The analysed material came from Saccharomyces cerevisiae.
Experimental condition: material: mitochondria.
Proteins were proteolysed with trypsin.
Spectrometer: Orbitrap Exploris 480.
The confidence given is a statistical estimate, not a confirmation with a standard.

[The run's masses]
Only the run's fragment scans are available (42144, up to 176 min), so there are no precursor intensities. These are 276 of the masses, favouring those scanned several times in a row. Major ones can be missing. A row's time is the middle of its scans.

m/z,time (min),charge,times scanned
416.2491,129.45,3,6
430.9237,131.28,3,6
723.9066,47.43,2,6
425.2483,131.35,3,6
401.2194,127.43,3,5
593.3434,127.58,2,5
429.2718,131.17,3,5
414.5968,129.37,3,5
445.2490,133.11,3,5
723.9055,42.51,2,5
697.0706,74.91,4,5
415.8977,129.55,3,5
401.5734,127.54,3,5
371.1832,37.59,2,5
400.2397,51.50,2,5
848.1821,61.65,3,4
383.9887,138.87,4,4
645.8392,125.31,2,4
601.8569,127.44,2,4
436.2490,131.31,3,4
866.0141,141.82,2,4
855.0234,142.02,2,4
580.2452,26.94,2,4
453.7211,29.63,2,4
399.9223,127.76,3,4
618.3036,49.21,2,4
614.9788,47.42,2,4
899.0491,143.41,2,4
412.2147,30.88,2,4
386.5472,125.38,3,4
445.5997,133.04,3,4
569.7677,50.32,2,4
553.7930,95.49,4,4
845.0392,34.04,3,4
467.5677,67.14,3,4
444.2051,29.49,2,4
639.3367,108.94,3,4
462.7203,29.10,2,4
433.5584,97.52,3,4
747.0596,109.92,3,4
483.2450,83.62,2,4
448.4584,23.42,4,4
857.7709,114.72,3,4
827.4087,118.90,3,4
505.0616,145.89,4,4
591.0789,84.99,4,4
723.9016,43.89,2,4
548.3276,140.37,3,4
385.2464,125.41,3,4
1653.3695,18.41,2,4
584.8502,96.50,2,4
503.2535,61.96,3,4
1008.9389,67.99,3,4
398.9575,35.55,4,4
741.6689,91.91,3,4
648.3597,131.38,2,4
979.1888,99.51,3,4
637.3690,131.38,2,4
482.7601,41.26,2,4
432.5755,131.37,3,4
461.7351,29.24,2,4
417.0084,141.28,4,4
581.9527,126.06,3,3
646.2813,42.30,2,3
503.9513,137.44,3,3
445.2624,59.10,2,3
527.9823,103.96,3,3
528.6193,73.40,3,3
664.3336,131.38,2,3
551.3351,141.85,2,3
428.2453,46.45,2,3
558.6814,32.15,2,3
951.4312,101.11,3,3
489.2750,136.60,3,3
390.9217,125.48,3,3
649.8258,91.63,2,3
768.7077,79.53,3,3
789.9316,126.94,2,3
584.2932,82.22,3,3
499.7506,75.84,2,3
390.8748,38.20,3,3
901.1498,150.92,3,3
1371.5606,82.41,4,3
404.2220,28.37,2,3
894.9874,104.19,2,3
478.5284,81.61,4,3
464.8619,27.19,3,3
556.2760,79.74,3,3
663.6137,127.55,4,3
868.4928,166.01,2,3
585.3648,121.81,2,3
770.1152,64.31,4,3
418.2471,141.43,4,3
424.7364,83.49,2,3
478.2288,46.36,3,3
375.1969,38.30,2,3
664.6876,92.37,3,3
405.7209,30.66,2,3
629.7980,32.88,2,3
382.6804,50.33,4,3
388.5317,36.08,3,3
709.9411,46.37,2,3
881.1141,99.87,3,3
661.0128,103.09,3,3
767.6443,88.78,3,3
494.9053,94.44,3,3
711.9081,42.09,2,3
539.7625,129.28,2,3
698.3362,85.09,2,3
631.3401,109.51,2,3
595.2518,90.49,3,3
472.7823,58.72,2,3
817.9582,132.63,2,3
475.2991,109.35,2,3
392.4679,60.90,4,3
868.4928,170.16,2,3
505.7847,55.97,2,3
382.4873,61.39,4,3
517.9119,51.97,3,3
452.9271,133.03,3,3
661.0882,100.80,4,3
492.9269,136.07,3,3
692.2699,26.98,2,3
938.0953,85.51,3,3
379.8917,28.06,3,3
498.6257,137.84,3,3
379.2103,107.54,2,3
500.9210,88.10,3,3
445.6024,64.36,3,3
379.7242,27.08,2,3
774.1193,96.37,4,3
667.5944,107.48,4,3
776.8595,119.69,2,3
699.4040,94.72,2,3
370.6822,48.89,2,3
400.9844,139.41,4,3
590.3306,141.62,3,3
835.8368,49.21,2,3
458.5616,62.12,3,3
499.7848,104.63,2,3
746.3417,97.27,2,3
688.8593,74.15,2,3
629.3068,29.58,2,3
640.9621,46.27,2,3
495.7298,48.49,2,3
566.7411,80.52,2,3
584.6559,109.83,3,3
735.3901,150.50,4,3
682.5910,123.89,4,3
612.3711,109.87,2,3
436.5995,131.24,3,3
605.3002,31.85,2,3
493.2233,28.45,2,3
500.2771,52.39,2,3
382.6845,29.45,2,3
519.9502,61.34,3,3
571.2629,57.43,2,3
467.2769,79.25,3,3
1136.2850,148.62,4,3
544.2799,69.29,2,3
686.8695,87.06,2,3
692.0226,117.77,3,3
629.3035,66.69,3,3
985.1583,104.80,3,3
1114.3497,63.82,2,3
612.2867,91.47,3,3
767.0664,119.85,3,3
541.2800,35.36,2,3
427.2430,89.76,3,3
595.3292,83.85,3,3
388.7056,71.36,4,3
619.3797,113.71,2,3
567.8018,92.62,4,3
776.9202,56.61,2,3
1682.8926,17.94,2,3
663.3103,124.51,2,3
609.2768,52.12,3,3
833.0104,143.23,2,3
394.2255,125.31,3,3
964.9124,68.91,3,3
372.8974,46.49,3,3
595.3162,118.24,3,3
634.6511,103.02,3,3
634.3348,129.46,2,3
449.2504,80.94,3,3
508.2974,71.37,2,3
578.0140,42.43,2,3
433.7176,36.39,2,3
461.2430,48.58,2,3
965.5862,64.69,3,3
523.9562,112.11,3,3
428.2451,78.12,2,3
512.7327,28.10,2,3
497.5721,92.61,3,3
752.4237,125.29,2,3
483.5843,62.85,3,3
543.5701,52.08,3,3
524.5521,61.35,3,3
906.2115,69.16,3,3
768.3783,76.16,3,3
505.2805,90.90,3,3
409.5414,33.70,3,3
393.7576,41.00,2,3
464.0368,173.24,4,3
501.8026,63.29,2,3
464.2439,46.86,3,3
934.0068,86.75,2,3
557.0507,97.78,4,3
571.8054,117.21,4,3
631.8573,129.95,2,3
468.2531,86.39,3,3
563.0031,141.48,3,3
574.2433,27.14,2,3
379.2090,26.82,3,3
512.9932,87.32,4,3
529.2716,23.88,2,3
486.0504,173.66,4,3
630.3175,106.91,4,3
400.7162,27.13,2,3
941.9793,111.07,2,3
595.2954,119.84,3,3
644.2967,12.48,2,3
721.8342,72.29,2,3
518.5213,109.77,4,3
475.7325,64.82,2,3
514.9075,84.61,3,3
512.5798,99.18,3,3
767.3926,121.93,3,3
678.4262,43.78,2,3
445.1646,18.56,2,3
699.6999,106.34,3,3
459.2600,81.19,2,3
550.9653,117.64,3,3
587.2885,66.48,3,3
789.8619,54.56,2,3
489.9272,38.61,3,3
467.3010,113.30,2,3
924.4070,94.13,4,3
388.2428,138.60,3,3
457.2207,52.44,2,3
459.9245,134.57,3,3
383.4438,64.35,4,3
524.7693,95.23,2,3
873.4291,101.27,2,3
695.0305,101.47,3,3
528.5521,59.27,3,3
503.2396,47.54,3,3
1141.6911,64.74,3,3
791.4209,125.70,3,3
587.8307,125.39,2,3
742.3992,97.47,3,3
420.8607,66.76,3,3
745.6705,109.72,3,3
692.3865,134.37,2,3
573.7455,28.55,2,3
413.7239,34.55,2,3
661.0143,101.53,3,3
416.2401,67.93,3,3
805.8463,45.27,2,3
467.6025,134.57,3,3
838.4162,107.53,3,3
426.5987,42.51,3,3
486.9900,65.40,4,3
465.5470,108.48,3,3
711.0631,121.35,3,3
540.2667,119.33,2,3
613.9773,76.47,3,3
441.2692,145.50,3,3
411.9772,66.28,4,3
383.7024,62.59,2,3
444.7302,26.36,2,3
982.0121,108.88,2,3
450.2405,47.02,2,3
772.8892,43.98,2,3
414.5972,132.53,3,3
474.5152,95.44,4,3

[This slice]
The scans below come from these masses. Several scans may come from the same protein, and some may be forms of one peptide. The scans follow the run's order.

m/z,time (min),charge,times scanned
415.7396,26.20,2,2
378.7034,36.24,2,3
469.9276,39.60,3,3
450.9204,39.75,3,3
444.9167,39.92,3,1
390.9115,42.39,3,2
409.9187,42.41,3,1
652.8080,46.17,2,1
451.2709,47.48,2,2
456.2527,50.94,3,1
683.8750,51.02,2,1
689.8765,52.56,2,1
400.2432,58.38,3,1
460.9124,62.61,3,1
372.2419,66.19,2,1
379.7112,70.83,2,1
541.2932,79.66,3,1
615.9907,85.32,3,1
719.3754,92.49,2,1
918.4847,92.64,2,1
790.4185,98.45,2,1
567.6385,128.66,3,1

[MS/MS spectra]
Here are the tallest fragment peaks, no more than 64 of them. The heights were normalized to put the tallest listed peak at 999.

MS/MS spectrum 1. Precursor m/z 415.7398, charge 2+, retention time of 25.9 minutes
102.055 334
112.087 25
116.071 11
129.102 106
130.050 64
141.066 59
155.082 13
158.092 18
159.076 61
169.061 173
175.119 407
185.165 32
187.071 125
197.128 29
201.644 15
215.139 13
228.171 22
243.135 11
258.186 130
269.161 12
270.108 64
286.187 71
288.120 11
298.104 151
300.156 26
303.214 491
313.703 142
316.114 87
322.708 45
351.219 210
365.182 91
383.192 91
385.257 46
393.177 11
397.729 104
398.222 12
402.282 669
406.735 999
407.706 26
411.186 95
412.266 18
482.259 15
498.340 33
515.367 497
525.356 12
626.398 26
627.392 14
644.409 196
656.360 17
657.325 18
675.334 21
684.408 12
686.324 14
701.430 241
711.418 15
Proposed sequence: EGELVKR 99%
Protein: ATP synthase subunit alpha, mitochondrial (ATP1, P07251)
Peak annotations:
102.06 a1+
112.09 Imm-R-NH3
158.09 y1-NH3+
159.08 a2+
169.06 b2-H2O+
175.12 y1+
187.07 b2+
215.14 int. EL-CO
228.17 int. VK
243.14 int. EL
258.19 y4++
286.19 y2-NH3+
288.12 a3+
298.10 b3-H2O+
300.16 int. GEL
303.21 y2+
313.70 y5-H2O++
316.11 b3+
322.71 y5++
351.22 y6++
385.26 y3-NH3+
402.28 y3+
406.74 parent-H2O++
411.19 b4-H2O+
498.34 y4-NH3+
515.37 y4+
626.40 y5-H2O+
644.41 y5+
656.36 b6+
684.41 y6-NH3+
701.43 y6+

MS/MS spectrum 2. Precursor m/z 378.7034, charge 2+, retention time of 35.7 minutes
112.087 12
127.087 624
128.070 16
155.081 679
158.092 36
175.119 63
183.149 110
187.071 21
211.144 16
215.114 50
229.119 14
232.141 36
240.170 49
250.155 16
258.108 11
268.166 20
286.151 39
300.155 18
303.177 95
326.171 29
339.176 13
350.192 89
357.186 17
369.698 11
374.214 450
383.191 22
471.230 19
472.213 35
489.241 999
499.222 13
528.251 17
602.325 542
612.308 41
Proposed sequence: GPIDAAGR 99%
Protein: ATP synthase subunit alpha, mitochondrial (ATP1, P07251)
Peak annotations:
112.09 Imm-R-NH3
127.09 a2+
155.08 b2+
158.09 y1-NH3+
175.12 y1+
183.15 int. PI-CO
187.07 int. DA
211.14 int. PI
215.11 y2-NH3+
229.12 int. ID
232.14 y2+
240.17 a3+
250.16 b3-H2O+
258.11 int. DAA
268.17 b3+
286.15 y3-NH3+
300.16 int. IDA
303.18 y3+
326.17 int. PID
350.19 y7++
357.19 y4-NH3+
369.70 parent-H2O++
374.21 y4+
383.19 b4+
471.23 y5-H2O+
472.21 y5-NH3+
489.24 y5+
602.33 y6+

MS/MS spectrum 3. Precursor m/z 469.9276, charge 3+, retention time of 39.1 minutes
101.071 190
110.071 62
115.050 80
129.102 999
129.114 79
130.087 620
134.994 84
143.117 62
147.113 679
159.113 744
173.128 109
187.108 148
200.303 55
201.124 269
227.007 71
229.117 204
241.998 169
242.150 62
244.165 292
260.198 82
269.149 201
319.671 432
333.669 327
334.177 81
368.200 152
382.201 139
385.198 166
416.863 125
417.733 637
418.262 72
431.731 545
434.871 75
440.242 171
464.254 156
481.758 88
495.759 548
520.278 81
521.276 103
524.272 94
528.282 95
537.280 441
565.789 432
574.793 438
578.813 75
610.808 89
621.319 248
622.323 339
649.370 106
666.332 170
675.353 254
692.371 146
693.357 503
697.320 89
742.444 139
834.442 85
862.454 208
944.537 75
Proposed sequence: RSVH(cam)EPVQTGLK 55%; alternatively (cam)-RSVHEPVQTGLK 15%
The site of the modification is ambiguous.
Protein: ATP synthase subunit alpha, mitochondrial (ATP1, P07251), if the peptide is right
Peak annotations (best match):
101.07 Imm-Q
110.07 Imm-H
129.10 y1-H2O+
129.11 a1+
130.09 y1-NH3+
147.11 y1+
159.11 y3++
187.11 int. SV
201.12 y4-NH3++
260.20 y2+
269.15 b4++
333.67 b5++
418.26 y4+
431.73 b7++
464.25 parent-NH3+++
495.76 b8++
565.79 b10-H2O++
574.79 b10++
666.33 b5+
742.44 y7+
862.45 b7+

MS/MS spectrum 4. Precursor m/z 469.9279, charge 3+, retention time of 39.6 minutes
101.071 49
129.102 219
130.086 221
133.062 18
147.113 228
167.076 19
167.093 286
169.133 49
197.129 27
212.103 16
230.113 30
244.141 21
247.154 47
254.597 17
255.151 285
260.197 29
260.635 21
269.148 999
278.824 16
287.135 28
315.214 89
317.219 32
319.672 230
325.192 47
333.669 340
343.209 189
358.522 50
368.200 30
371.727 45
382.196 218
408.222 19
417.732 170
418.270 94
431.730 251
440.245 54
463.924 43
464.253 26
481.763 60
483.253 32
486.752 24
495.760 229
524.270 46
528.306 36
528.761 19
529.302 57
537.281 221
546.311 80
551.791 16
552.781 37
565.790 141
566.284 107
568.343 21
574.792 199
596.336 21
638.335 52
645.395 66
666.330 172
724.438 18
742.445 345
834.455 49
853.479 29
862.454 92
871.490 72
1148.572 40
Proposed sequence: RSVH(cam)EPVQTGLK 90%
Protein: ATP synthase subunit alpha, mitochondrial (ATP1, P07251)
Peak annotations:
101.07 Imm-Q
129.10 y1-H2O+
130.09 y1-NH3+
147.11 y1+
169.13 int. PV-CO
197.13 int. PV
212.10 int. QT-H2O
230.11 int. QT
244.14 b2+
260.20 y2+
260.64 b4-NH3++
269.15 b4++
287.14 int. QTG
315.21 a3+
317.22 y3+
333.67 b5++
343.21 b3+
371.73 y7++
382.20 b6++
418.27 y4+
431.73 b7++
463.92 parent-H2O+++
464.25 parent-NH3+++
483.25 int. PVQTG
486.75 b8-H2O++
495.76 b8++
529.30 y5-NH3+
565.79 b10-H2O++
566.28 b10-NH3++
574.79 b10++
596.34 int. PVQTGL
638.34 a5+
645.40 y6+
666.33 b5+
724.44 y7-H2O+
742.45 y7+
834.46 a7+
853.48 y8-H2O+
862.45 b7+
871.49 y8+
1148.57 b10+

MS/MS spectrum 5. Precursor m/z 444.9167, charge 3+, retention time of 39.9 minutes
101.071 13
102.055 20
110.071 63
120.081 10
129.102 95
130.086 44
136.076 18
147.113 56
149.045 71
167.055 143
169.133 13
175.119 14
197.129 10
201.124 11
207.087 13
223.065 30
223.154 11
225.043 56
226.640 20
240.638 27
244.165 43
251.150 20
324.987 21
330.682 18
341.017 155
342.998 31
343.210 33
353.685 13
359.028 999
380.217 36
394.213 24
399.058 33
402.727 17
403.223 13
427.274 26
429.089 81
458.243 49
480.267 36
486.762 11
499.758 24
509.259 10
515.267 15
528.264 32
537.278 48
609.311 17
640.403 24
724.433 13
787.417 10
Proposed sequence: RSVHEPVQT(-h2o)GLK 30%
Protein: ATP synthase subunit alpha, mitochondrial (ATP1, P07251), if the peptide is right
Peak annotations:
101.07 Imm-Q
102.06 Imm-E
110.07 Imm-H
129.10 y1-H2O+
130.09 y1-NH3+
147.11 y1+
240.64 b4++
343.21 b3+
353.69 b6++
394.21 b7-H2O++
403.22 b7++
458.24 b8-H2O++
480.27 b4+
486.76 y9-H2O++
499.76 b9-H2O++
537.28 b10++
609.31 b5+
724.43 y7+
787.42 b7-H2O+

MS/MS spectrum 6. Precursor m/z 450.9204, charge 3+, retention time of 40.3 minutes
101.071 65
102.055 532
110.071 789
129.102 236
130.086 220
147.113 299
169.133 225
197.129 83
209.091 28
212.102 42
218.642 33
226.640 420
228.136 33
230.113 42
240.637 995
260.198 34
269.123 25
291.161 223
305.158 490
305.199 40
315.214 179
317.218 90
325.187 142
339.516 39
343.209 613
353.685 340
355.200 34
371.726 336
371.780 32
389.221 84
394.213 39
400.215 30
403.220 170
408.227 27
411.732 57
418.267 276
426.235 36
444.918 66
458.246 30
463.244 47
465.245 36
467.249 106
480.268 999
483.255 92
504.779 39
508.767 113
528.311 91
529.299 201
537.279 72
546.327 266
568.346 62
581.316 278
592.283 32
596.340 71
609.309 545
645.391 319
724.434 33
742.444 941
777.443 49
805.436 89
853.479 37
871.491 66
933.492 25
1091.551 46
Relative to scan 4, the neutral mass is about 57.02 Da lighter. Recurring here: scan 4's y1+, y2+, y3+, y4+, y6+, y7+, y7++ and y8+. Shifted by that mass, divided by the ion's charge: scan 4's b4++ to 240.64, b5+ to 609.31, b5++ to 305.16, b6++ to 353.69, b7+ to 805.44.
Proposed sequence: RSVHEPVQTGLK 99%
Protein: ATP synthase subunit alpha, mitochondrial (ATP1, P07251)
Peak annotations:
101.07 Imm-Q
102.06 Imm-E
110.07 Imm-H
129.10 y1-H2O+
130.09 y1-NH3+
147.11 y1+
169.13 int. PV-CO
197.13 int. PV
212.10 int. QT-H2O
228.14 int. VQ
230.11 int. QT
240.64 b4++
260.20 y2+
305.16 b5++
315.21 a3+
317.22 y3+
325.19 int. PVQ
343.21 b3+
353.69 b6++
371.73 y7++
394.21 b7-H2O++
403.22 b7++
418.27 y4+
426.24 int. PVQT
444.92 parent-H2O+++
458.25 b8-H2O++
463.24 b4-NH3+
467.25 b8++
480.27 b4+
483.26 int. PVQTG
504.78 y9++
508.77 b9-H2O++
528.31 y5-H2O+
529.30 y5-NH3+
537.28 b10-H2O++
546.33 y5+
581.32 a5+
592.28 b5-NH3+
596.34 int. PVQTGL
609.31 b5+
645.39 y6+
724.43 y7-H2O+
742.44 y7+
805.44 b7+
853.48 y8-H2O+
871.49 y8+
933.49 b8+
1091.55 b10+

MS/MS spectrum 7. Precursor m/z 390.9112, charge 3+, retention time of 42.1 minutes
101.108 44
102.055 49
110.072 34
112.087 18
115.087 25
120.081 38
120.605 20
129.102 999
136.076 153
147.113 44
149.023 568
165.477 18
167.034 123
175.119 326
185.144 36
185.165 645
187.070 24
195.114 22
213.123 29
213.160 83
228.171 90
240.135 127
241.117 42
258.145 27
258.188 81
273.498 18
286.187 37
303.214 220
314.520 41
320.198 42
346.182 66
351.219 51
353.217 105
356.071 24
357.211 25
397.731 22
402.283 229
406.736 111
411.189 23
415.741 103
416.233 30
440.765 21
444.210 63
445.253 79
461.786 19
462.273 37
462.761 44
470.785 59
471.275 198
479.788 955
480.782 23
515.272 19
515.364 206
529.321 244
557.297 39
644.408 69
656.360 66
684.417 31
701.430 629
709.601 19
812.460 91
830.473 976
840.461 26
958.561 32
Compared with scan 1, the neutral mass is about 340.25 Da heavier. Recurring here: scan 1's y1+, y2+, y3+, y4+, y4++, y5+, y6+ and y6++. Shifted by that mass: that scan's b3+ to 656.36 (b6+ here).
Proposed sequence: LVKEGELVKR 99%
Protein: ATP synthase subunit alpha, mitochondrial (ATP1, P07251)
Peak annotations:
101.11 Imm-K
102.06 Imm-E
112.09 Imm-R-NH3
175.12 y1+
185.17 a2+
187.07 int. EG
213.16 b2+
228.17 int. VK
240.14 int. KE-H2O
258.15 int. KE
258.19 y4++
286.19 y2-NH3+
303.21 y2+
351.22 y6++
353.22 y9+++
357.21 int. VKE
402.28 y3+
406.74 y7-H2O++
415.74 y7++
444.21 int. KEGE
470.79 y8-H2O++
471.28 y8-NH3++
479.79 y8++
515.36 y4+
529.32 y9++
644.41 y5+
656.36 b6+
701.43 y6+
812.46 y7-H2O+
830.47 y7+
958.56 y8+

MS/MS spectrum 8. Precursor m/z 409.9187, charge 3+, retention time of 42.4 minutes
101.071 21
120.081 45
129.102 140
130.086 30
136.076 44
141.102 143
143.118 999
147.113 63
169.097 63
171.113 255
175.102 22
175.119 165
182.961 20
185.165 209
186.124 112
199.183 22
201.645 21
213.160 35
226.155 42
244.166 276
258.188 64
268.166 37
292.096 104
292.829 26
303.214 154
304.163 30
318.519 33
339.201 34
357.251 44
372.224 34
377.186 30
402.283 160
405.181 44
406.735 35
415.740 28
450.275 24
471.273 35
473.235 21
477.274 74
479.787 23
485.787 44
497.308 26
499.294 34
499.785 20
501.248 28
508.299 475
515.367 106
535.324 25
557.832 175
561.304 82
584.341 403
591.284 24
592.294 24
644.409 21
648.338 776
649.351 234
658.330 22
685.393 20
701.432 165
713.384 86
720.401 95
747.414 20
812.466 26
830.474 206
Relative to scan 7, this peptide measures about 57.02 Da heavier. Shared peaks include that scan's y2+, y3+, y4+, y4++, y5+, y6+, y7+ and y7++. Shifted by that mass, divided by the ion's charge: that scan's b6+ to 713.38, y8++ to 508.30, y9++ to 557.83, y9+++ to 372.22.
Proposed sequence: LVK(cam)EGELVKR 90%
Protein: ATP synthase subunit alpha, mitochondrial (ATP1, P07251)
Peak annotations:
175.12 y1+
185.17 a2+
201.65 y3++
213.16 b2+
258.19 y4++
303.21 y2+
339.20 y8+++
372.22 y9+++
402.28 y3+
406.74 y7-H2O++
415.74 y7++
499.29 y8-H2O++
499.79 y8-NH3++
508.30 y8++
515.37 y4+
557.83 y9++
584.34 b5+
644.41 y5+
685.39 a6+
701.43 y6+
713.38 b6+
812.47 y7-H2O+
830.47 y7+

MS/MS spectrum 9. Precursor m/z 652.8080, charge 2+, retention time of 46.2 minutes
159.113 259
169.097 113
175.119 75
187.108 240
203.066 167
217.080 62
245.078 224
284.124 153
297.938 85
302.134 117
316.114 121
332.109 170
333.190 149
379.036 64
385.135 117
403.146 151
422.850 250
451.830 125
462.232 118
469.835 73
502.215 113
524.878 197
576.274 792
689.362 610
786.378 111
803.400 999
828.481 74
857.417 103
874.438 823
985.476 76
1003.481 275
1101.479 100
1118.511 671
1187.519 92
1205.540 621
Proposed sequence: VSDEANLNETGR 99%
Protein: ATP synthase subunit alpha, mitochondrial (ATP1, P07251)
Peak annotations:
159.11 a2+
169.10 b2-H2O+
175.12 y1+
187.11 b2+
203.07 int. SD
217.08 int. DE-CO
245.08 int. DE
284.12 b3-H2O+
302.13 b3+
316.11 int. DEA
332.11 int. SDE
333.19 y3+
403.15 int. SDEA
462.23 y4+
502.22 b5+
576.27 y5+
689.36 y6+
786.38 y7-NH3+
803.40 y7+
857.42 y8-NH3+
874.44 y8+
985.48 y9-H2O+
1003.48 y9+
1101.48 y10-NH3+
1118.51 y10+
1187.52 y11-H2O+
1205.54 y11+

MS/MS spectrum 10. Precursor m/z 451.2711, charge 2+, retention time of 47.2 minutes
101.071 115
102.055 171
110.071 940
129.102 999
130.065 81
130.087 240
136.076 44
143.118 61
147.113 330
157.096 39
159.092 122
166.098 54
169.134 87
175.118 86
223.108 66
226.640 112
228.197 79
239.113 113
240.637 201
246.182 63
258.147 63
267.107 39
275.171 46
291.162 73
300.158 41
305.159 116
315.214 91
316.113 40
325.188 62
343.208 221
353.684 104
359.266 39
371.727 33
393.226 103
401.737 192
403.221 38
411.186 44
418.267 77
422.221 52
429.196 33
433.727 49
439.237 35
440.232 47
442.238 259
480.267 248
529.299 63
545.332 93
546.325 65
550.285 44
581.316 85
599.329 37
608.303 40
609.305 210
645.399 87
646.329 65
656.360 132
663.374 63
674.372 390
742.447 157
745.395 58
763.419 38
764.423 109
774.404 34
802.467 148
Proposed sequence: VKEGELVK 99%
Protein: ATP synthase subunit alpha, mitochondrial (ATP1, P07251)
Peak annotations:
102.06 Imm-E
129.10 y1-H2O+
130.09 y1-NH3+
147.11 y1+
246.18 y2+
300.16 int. GEL
316.11 int. EGE
359.27 y3+
393.23 y7-NH3++
401.74 y7++
429.20 int. EGEL
545.33 y5+
656.36 b6+
674.37 y6+
802.47 y7+

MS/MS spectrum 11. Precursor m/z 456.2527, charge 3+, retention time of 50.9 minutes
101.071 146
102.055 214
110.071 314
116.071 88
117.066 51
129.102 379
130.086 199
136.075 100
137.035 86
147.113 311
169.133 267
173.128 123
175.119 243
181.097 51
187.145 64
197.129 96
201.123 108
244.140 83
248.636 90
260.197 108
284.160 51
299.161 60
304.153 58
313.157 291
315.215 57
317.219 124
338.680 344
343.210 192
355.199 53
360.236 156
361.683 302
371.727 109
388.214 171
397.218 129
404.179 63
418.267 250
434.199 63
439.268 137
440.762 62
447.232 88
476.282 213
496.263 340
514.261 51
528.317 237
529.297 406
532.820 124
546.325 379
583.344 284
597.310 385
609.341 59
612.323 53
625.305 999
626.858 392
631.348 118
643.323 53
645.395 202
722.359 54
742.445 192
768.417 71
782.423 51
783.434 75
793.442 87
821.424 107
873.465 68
Against scan 6, this peptide measures about 16.00 Da heavier. The peaks in common include that scan's y1+, y2+, y3+, y4+, y5+, y6+, y7+ and y7++. Shifted by that mass, divided by the ion's charge: scan 6's b4+ to 496.26, b4++ to 248.64, b5+ to 625.31, b5++ to 313.16, b6++ to 361.68.
Proposed sequence: RSVH(ox)EPVQTGLK 90%
Protein: ATP synthase subunit alpha, mitochondrial (ATP1, P07251)
Peak annotations:
101.07 Imm-Q
102.06 Imm-E
110.07 Imm-H
129.10 y1-H2O+
130.09 y1-NH3+
147.11 y1+
169.13 int. PV-CO
197.13 int. PV
201.12 y4-NH3++
244.14 b2+
248.64 b4++
260.20 y2+
304.15 b5-H2O++
313.16 b5++
315.22 a3+
317.22 y3+
343.21 b3+
361.68 b6++
371.73 y7++
418.27 y4+
496.26 b4+
528.32 y5-H2O+
529.30 y5-NH3+
546.33 y5+
597.31 y11-NH3++
625.31 b5+
645.40 y6+
722.36 b6+
742.45 y7+
821.42 b7+

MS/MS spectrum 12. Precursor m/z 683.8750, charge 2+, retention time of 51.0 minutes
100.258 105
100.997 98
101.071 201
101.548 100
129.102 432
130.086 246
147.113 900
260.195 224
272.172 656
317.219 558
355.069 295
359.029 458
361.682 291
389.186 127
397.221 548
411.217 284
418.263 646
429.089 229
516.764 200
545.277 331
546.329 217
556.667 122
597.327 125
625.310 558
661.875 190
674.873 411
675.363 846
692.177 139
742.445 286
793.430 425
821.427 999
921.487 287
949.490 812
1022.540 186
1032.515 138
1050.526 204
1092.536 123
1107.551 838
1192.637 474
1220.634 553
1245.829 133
The same neutral mass as scan 11, at another charge and at about the same time. The peaks in common include scan 11's b6++, b7+, y1+, y2+, y3+, y4+, y5+ and y7+.
Proposed sequence: RSVH(ox)EPVQTGLK 70%
Protein: ATP synthase subunit alpha, mitochondrial (ATP1, P07251), if the peptide is right
Peak annotations:
101.07 Imm-Q
129.10 y1-H2O+
130.09 y1-NH3+
147.11 y1+
260.20 y2+
317.22 y3+
361.68 b6++
411.22 b7++
418.26 y4+
516.76 b9-H2O++
545.28 b10-H2O++
546.33 y5+
625.31 b5+
674.87 parent-H2O++
675.36 parent-NH3++
742.45 y7+
793.43 a7+
821.43 b7+
921.49 a8+
949.49 b8+
1022.54 a9+
1032.52 b9-H2O+
1050.53 b9+
1107.55 b10+
1192.64 y11-H2O+
1220.63 b11+

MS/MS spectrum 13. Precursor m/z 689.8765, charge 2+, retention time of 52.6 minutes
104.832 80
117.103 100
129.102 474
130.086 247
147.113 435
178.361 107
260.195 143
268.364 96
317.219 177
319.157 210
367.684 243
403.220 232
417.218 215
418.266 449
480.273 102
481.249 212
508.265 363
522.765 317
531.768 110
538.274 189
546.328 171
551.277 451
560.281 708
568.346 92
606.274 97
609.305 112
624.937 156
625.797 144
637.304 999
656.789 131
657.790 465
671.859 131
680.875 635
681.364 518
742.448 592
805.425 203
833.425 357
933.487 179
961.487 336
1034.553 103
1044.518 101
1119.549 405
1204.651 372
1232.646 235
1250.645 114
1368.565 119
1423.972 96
Proposed sequence: (fo)-RSVHEPVQTGLK 45%; alternatively RS(fo)VHEPVQTGLK 20%
The site of the modification is ambiguous.
Protein: ATP synthase subunit alpha, mitochondrial (ATP1, P07251), if the peptide is right
Peak annotations (best match):
129.10 y1-H2O+
130.09 y1-NH3+
147.11 y1+
260.20 y2+
317.22 y3+
367.68 b6++
417.22 b7++
418.27 y4+
481.25 b8++
508.27 b4+
522.77 b9-H2O++
531.77 b9++
546.33 y5+
551.28 b10-H2O++
560.28 b10++
637.30 b5+
680.88 parent-H2O++
681.36 parent-NH3++
742.45 y7+
833.43 b7+
933.49 a8+
961.49 b8+
1044.52 b9-H2O+
1119.55 b10+
1204.65 a11+
1232.65 b11+

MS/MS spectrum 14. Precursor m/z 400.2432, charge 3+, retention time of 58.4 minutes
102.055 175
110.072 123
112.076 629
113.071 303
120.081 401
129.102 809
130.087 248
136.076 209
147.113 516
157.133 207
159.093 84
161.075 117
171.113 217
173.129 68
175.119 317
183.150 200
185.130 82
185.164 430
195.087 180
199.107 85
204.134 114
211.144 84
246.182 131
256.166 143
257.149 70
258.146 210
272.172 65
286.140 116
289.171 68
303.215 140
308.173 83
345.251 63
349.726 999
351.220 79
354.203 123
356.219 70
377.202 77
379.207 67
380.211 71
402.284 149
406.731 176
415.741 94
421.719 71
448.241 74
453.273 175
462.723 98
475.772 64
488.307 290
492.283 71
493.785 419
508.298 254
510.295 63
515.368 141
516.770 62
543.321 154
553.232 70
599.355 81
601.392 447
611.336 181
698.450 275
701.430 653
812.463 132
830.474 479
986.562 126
Against scan 7, this peptide measures about 28.00 Da heavier. Shared peaks include scan 7's y1+, y2+, y3+, y4+, y6+, y6++, y7+ and y7++. Shifted by that mass, divided by the ion's charge: that scan's y8+ to 986.56, y8++ to 493.79, y9++ to 543.32.
Proposed sequence: LVK(fo)EGELVKR 90%
Protein: ATP synthase subunit alpha, mitochondrial (ATP1, P07251)
Peak annotations:
102.06 Imm-E
175.12 y1+
185.13 b3++
185.16 a2+
303.22 y2+
351.22 y6++
402.28 y3+
406.73 y7-H2O++
415.74 y7++
493.79 y8++
515.37 y4+
543.32 y9++
701.43 y6+
812.46 y7-H2O+
830.47 y7+
986.56 y8+

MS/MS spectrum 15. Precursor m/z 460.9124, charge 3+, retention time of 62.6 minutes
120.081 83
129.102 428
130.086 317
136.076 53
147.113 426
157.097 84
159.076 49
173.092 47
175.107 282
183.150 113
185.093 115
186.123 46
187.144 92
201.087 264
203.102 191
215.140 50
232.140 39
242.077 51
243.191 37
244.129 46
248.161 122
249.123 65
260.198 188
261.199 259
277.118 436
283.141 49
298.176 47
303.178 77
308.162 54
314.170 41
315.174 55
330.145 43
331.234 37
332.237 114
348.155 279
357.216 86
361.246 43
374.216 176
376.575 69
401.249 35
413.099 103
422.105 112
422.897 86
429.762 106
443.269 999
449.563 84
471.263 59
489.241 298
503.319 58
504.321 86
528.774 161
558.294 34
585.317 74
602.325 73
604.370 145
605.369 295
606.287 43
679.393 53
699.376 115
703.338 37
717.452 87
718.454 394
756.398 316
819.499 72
Against scan 2, this peptide measures about 624.32 Da heavier. The peaks in common include scan 2's y2+, y3+, y4+, y5+ and y6+.
Proposed sequence: NPIDGKGPIDAAGR 99%
Protein: ATP synthase subunit alpha, mitochondrial (ATP1, P07251)
Peak annotations:
232.14 y2+
303.18 y3+
308.16 b3-NH3+
374.22 y4+
422.90 y13+++
471.26 y10++
489.24 y5+
528.77 y11++
585.32 y12++
602.33 y6+
699.38 y7+
756.40 y8+

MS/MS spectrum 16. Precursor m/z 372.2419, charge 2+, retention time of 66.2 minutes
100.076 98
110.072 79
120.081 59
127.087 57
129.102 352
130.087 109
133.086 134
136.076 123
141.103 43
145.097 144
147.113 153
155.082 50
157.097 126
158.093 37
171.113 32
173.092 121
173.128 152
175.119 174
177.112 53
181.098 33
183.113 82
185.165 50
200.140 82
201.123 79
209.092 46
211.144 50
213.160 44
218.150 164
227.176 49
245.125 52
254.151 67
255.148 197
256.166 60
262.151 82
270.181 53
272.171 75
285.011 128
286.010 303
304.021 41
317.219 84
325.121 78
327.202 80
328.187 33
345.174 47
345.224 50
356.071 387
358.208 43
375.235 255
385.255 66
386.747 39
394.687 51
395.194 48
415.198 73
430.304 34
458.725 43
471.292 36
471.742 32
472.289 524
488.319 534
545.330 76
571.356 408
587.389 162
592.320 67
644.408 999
Proposed sequence: VGVLLSR 99%
Protein: Large ribosomal subunit protein mL46 (MRPL17, P36528) (or a close relative)
Peak annotations:
129.10 a2+
157.10 b2+
158.09 y1-NH3+
175.12 y1+
245.13 y2-NH3+
256.17 b3+
262.15 y2+
270.18 int. GVL
358.21 y3-NH3+
375.24 y3+
471.29 y4-NH3+
488.32 y4+
587.39 y5+
644.41 y6+

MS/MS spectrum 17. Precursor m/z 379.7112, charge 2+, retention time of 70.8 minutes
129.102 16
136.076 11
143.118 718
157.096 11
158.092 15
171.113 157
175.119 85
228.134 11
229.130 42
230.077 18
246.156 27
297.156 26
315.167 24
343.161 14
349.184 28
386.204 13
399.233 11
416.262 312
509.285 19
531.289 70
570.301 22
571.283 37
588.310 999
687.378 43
Proposed sequence: AVGDGIAR 99%
Protein: ATP synthase subunit alpha, mitochondrial (ATP1, P07251)
Peak annotations:
129.10 int. VG-CO
143.12 a2+
157.10 int. VG
158.09 y1-NH3+
171.11 b2+
175.12 y1+
228.13 b3+
229.13 y2-NH3+
230.08 int. GDG
246.16 y2+
315.17 a4+
343.16 b4+
399.23 y4-NH3+
416.26 y4+
531.29 y5+
570.30 y6-H2O+
571.28 y6-NH3+
588.31 y6+
687.38 y7+

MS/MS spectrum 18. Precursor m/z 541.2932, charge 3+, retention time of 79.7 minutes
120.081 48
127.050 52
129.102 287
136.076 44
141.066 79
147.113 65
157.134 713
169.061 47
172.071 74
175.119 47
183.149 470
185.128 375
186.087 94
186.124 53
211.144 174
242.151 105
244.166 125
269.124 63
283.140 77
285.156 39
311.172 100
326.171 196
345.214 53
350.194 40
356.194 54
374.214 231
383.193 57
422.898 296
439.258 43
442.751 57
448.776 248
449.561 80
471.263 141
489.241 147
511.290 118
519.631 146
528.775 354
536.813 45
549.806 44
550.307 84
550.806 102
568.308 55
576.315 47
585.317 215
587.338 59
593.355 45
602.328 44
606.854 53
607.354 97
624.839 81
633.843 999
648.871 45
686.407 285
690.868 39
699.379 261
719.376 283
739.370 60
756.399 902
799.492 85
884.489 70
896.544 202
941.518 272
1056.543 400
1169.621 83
Compared with scan 15, this peptide measures about 241.14 Da heavier. Recurring here: that scan's y4+, y5+, y6+, y7+, y8+, y10++, y11++ and y12++.
Proposed sequence: ALGNPIDGKGPIDAAGR 99%
Protein: ATP synthase subunit alpha, mitochondrial (ATP1, P07251)
Peak annotations:
157.13 a2+
172.07 int. GN
175.12 y1+
183.15 int. PI-CO
185.13 b2+
186.12 int. GK
211.14 int. PI
242.15 b3+
269.12 int. GNP
285.16 int. LGN
326.17 int. PID
350.19 y7++
356.19 b4+
374.21 y4+
383.19 int. PIDG
442.75 y9++
471.26 y10++
489.24 y5+
511.29 int. PIDGK
528.78 y11++
568.31 int. PIDGKG
576.32 y12-H2O++
585.32 y12++
602.33 y6+
624.84 b13++
633.84 y13++
690.87 y14++
699.38 y7+
719.38 y15++
739.37 y8-NH3+
756.40 y8+
884.49 y9+
941.52 y10+
1056.54 y11+
1169.62 y12+

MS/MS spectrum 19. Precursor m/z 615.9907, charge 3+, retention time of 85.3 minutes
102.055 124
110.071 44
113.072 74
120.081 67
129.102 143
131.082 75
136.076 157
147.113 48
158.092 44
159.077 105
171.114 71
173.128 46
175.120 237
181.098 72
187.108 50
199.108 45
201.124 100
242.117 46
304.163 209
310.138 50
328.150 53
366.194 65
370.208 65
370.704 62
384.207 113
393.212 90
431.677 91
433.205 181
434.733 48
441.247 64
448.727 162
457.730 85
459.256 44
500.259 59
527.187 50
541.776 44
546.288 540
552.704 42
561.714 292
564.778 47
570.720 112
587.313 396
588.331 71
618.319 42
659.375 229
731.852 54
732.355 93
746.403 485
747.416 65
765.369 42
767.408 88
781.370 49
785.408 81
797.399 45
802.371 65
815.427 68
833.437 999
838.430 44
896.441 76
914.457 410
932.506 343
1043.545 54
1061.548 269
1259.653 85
Proposed sequence: ASTKAQPTEVSSILEER 99%
Protein: ATP synthase subunit alpha, mitochondrial (ATP1, P07251)
Peak annotations:
102.06 Imm-E
131.08 a2+
158.09 y1-NH3+
159.08 b2+
171.11 int. PT-CO
173.13 int. SI-CO
175.12 y1+
181.10 int. PT-H2O
187.11 int. VS
199.11 int. PT
201.12 int. SI
242.12 b3-H2O+
304.16 y2+
310.14 int. PTE-H2O
328.15 int. PTE
370.21 b4-H2O+
384.21 b8-H2O++
393.21 b8++
433.21 y3+
441.25 b5-H2O+
448.73 b9-H2O++
457.73 b9++
459.26 b5+
541.78 b11-H2O++
546.29 y4+
587.31 b6+
659.38 y5+
746.40 y6+
767.41 b8-H2O+
785.41 b8+
815.43 y7-H2O+
833.44 y7+
896.44 b9-H2O+
914.46 b9+
932.51 y8+
1043.55 y9-H2O+
1061.55 y9+
1259.65 y11+

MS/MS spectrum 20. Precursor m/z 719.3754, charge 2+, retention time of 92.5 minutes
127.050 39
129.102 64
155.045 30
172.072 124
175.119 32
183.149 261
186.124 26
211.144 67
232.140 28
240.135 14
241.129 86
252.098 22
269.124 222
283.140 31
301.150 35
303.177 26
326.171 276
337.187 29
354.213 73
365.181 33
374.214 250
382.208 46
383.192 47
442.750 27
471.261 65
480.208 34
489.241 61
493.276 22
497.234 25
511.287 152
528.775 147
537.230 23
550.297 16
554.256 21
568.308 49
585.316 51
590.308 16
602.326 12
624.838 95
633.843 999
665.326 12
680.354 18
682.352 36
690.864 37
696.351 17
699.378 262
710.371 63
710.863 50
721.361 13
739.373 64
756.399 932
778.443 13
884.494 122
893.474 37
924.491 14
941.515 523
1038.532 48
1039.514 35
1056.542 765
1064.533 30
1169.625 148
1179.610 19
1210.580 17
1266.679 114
Relative to scan 15, this peptide measures about 57.02 Da heavier. Shared peaks include that scan's y4+, y5+, y6+, y7+, y8+, y10++, y11++ and y12++.
Proposed sequence: GNPIDGKGPIDAAGR 99%
Protein: ATP synthase subunit alpha, mitochondrial (ATP1, P07251)
Peak annotations:
155.05 b2-NH3+
172.07 b2+
175.12 y1+
183.15 int. PI-CO
186.12 int. GK
211.14 int. PI
232.14 y2+
241.13 a3+
252.10 b3-NH3+
269.12 b3+
301.15 int. DGK
303.18 y3+
326.17 int. PID
354.21 a4+
365.18 b4-NH3+
374.21 y4+
382.21 b4+
383.19 int. PIDG
442.75 y9++
471.26 y10++
480.21 b5-NH3+
489.24 y5+
497.23 b5+
511.29 int. PIDGK
528.78 y11++
537.23 b6-NH3+
554.26 b6+
568.31 int. PIDGKG
585.32 y12++
602.33 y6+
624.84 y13-H2O++
633.84 y13++
665.33 b7-NH3+
682.35 b7+
690.86 y14++
699.38 y7+
710.37 parent-H2O++
710.86 parent-NH3++
721.36 b8-H2O+
739.37 b8+
756.40 y8+
884.49 y9+
924.49 y10-NH3+
941.52 y10+
1038.53 y11-H2O+
1039.51 y11-NH3+
1056.54 y11+
1064.53 b11+
1169.63 y12+
1266.68 y13+

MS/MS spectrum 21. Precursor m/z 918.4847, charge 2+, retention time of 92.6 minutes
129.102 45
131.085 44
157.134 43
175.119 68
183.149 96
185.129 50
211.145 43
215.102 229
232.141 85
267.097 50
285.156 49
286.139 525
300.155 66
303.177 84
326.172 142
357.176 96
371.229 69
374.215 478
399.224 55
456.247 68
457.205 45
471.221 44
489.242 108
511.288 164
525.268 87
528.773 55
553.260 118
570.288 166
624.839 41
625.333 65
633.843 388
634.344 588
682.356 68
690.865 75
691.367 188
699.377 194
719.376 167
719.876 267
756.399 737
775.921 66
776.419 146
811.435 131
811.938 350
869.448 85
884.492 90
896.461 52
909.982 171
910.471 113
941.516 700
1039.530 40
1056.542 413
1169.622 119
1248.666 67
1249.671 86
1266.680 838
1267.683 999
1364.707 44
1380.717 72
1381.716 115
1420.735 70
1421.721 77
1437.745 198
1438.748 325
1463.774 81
Relative to scan 18, the neutral mass is about 214.10 Da heavier. Shared peaks include that scan's y9+, y10+, y11+, y11++, y12+, y13++, y14++ and y15++. Shifted by that mass: that scan's b2+ to 399.22 (b4+ here), b3+ to 456.25 (b5+ here), b4+ to 570.29 (b6+ here).
Proposed sequence: VDALGNPIDGKGPIDAAGR 99%
Protein: ATP synthase subunit alpha, mitochondrial (ATP1, P07251)
Peak annotations:
157.13 int. AL-CO
175.12 y1+
183.15 int. PI-CO
185.13 int. AL
211.15 int. PI
215.10 b2+
232.14 y2+
285.16 int. LGN
286.14 b3+
300.16 int. DAL
303.18 y3+
326.17 int. PID
357.18 int. DALG
371.23 a4+
374.22 y4+
399.22 b4+
456.25 b5+
489.24 y5+
511.29 int. PIDGK
525.27 int. PIDAAG
528.77 y11++
553.26 b6-NH3+
570.29 b6+
624.84 y13-H2O++
625.33 y13-NH3++
633.84 y13++
634.34 y13++ M+1
682.36 y7-NH3+
690.87 y14++
699.38 y7+
719.38 y15++
719.88 y15++ M+1
756.40 y8+
775.92 y16++
811.44 y17++
884.49 y9+
941.52 y10+
1056.54 y11+
1169.62 y12+
1248.67 y13-H2O+
1249.67 y13-H2O+ M+1
1266.68 y13+
1267.68 y13+ M+1
1380.72 y14+
1381.72 y14+ M+1
1437.75 y15+
1438.75 y15+ M+1

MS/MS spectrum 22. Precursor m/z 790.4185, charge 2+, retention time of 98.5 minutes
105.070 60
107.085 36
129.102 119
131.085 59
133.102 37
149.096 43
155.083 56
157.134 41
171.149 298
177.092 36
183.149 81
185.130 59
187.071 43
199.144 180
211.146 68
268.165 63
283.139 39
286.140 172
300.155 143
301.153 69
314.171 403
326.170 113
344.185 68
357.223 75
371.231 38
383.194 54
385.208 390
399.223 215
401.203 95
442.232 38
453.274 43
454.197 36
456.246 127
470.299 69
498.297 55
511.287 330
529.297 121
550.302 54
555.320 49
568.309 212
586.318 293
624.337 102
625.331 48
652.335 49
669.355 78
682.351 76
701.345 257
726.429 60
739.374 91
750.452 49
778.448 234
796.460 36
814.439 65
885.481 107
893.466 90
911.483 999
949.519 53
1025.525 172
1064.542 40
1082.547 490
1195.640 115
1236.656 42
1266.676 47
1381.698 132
Proposed sequence: VVDALGNPIDGKGPID 99%
Protein: ATP synthase subunit alpha, mitochondrial (ATP1, P07251)
Peak annotations:
155.08 int. GP
157.13 int. AL-CO
171.15 a2+
183.15 int. PI-CO
185.13 int. AL
187.07 int. DA
199.14 b2+
211.15 int. PI
268.17 int. GPI
286.14 int. VDA
300.16 int. DAL
301.15 int. DGK
314.17 b3+
326.17 y3-H2O+
344.19 y3+
383.19 y4-H2O+
385.21 b4+
399.22 int. VDAL
401.20 y4+
456.25 y9++
470.30 a5+
498.30 b5+
511.29 y5-H2O+
529.30 y5+
555.32 b6+
568.31 y6-H2O+
586.32 y6+
625.33 y13-NH3++
652.34 b7-NH3+
669.36 b7+
682.35 y14-H2O++
701.35 y7+
814.44 y8+
893.47 y9-H2O+
911.48 y9+
1025.53 y10+
1064.54 y11-H2O+
1082.55 y11+
1195.64 y12+
1236.66 b13+
1266.68 y13+
1381.70 y14+

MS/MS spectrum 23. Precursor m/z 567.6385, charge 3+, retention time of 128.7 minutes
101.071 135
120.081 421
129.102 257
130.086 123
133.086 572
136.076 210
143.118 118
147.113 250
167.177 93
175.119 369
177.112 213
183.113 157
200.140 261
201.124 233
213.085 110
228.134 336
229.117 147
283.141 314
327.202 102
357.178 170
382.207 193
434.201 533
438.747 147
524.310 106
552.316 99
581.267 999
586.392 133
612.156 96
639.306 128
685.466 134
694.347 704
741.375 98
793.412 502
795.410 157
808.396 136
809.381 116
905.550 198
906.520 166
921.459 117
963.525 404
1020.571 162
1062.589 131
Proposed sequence: NLEPGQVGIVLFGSDR 99%
Protein: ATP synthase subunit alpha, mitochondrial (ATP1, P07251)
Peak annotations:
101.07 Imm-Q
120.08 Imm-F
175.12 y1+
200.14 a2+
228.13 b2+
283.14 int. PGQ
357.18 b3+
382.21 int. PGQV
434.20 y4+
552.32 int. PGQVGI
581.27 y5+
639.31 b6+
694.35 y6+
793.41 y7+
795.41 b8+
906.52 y8+
963.53 y9+
1062.59 y10+

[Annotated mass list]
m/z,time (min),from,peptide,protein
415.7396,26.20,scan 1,EGELVKR,ATP1
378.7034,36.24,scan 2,GPIDAAGR,ATP1
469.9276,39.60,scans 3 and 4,RSVH(cam)EPVQTGLK,ATP1
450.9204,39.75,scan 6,RSVHEPVQTGLK,ATP1
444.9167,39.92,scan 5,RSVHEPVQT(-h2o)GLK (only a guess),"ATP1, if the peptide is right"
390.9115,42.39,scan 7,LVKEGELVKR,ATP1
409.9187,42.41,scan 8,LVK(cam)EGELVKR,ATP1
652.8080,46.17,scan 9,VSDEANLNETGR,ATP1
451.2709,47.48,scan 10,VKEGELVK,ATP1
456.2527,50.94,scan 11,RSVH(ox)EPVQTGLK,ATP1
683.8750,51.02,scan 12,RSVH(ox)EPVQTGLK (uncertain),"ATP1, if the peptide is right"
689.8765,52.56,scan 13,(fo)-RSVHEPVQTGLK (only a guess),"ATP1, if the peptide is right"
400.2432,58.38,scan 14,LVK(fo)EGELVKR,ATP1
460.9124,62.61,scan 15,NPIDGKGPIDAAGR,ATP1
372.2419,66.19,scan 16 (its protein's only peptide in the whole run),VGVLLSR,MRPL17 (or a close relative) (rests on one peptide)
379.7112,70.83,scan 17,AVGDGIAR,ATP1
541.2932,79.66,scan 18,ALGNPIDGKGPIDAAGR,ATP1
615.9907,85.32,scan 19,ASTKAQPTEVSSILEER,ATP1
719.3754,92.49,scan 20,GNPIDGKGPIDAAGR,ATP1
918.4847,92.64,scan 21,VDALGNPIDGKGPIDAAGR,ATP1
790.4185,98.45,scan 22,VVDALGNPIDGKGPID,ATP1
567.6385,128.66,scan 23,NLEPGQVGIVLFGSDR,ATP1

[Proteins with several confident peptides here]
- Scans 1, 2, 4, 6, 7, 8, 9, 10, 11, 14, 15, 17, 18, 19, 20, 21, 22 and 23: 14 peptides of ATP synthase subunit alpha, mitochondrial (ATP1, P07251). These scans cover residues 36-52, 56-67, 70-77, 102-127, 144-163 and 177-188 of its 545 residues. Scans 3, 5, 12 and 13 may belong here too.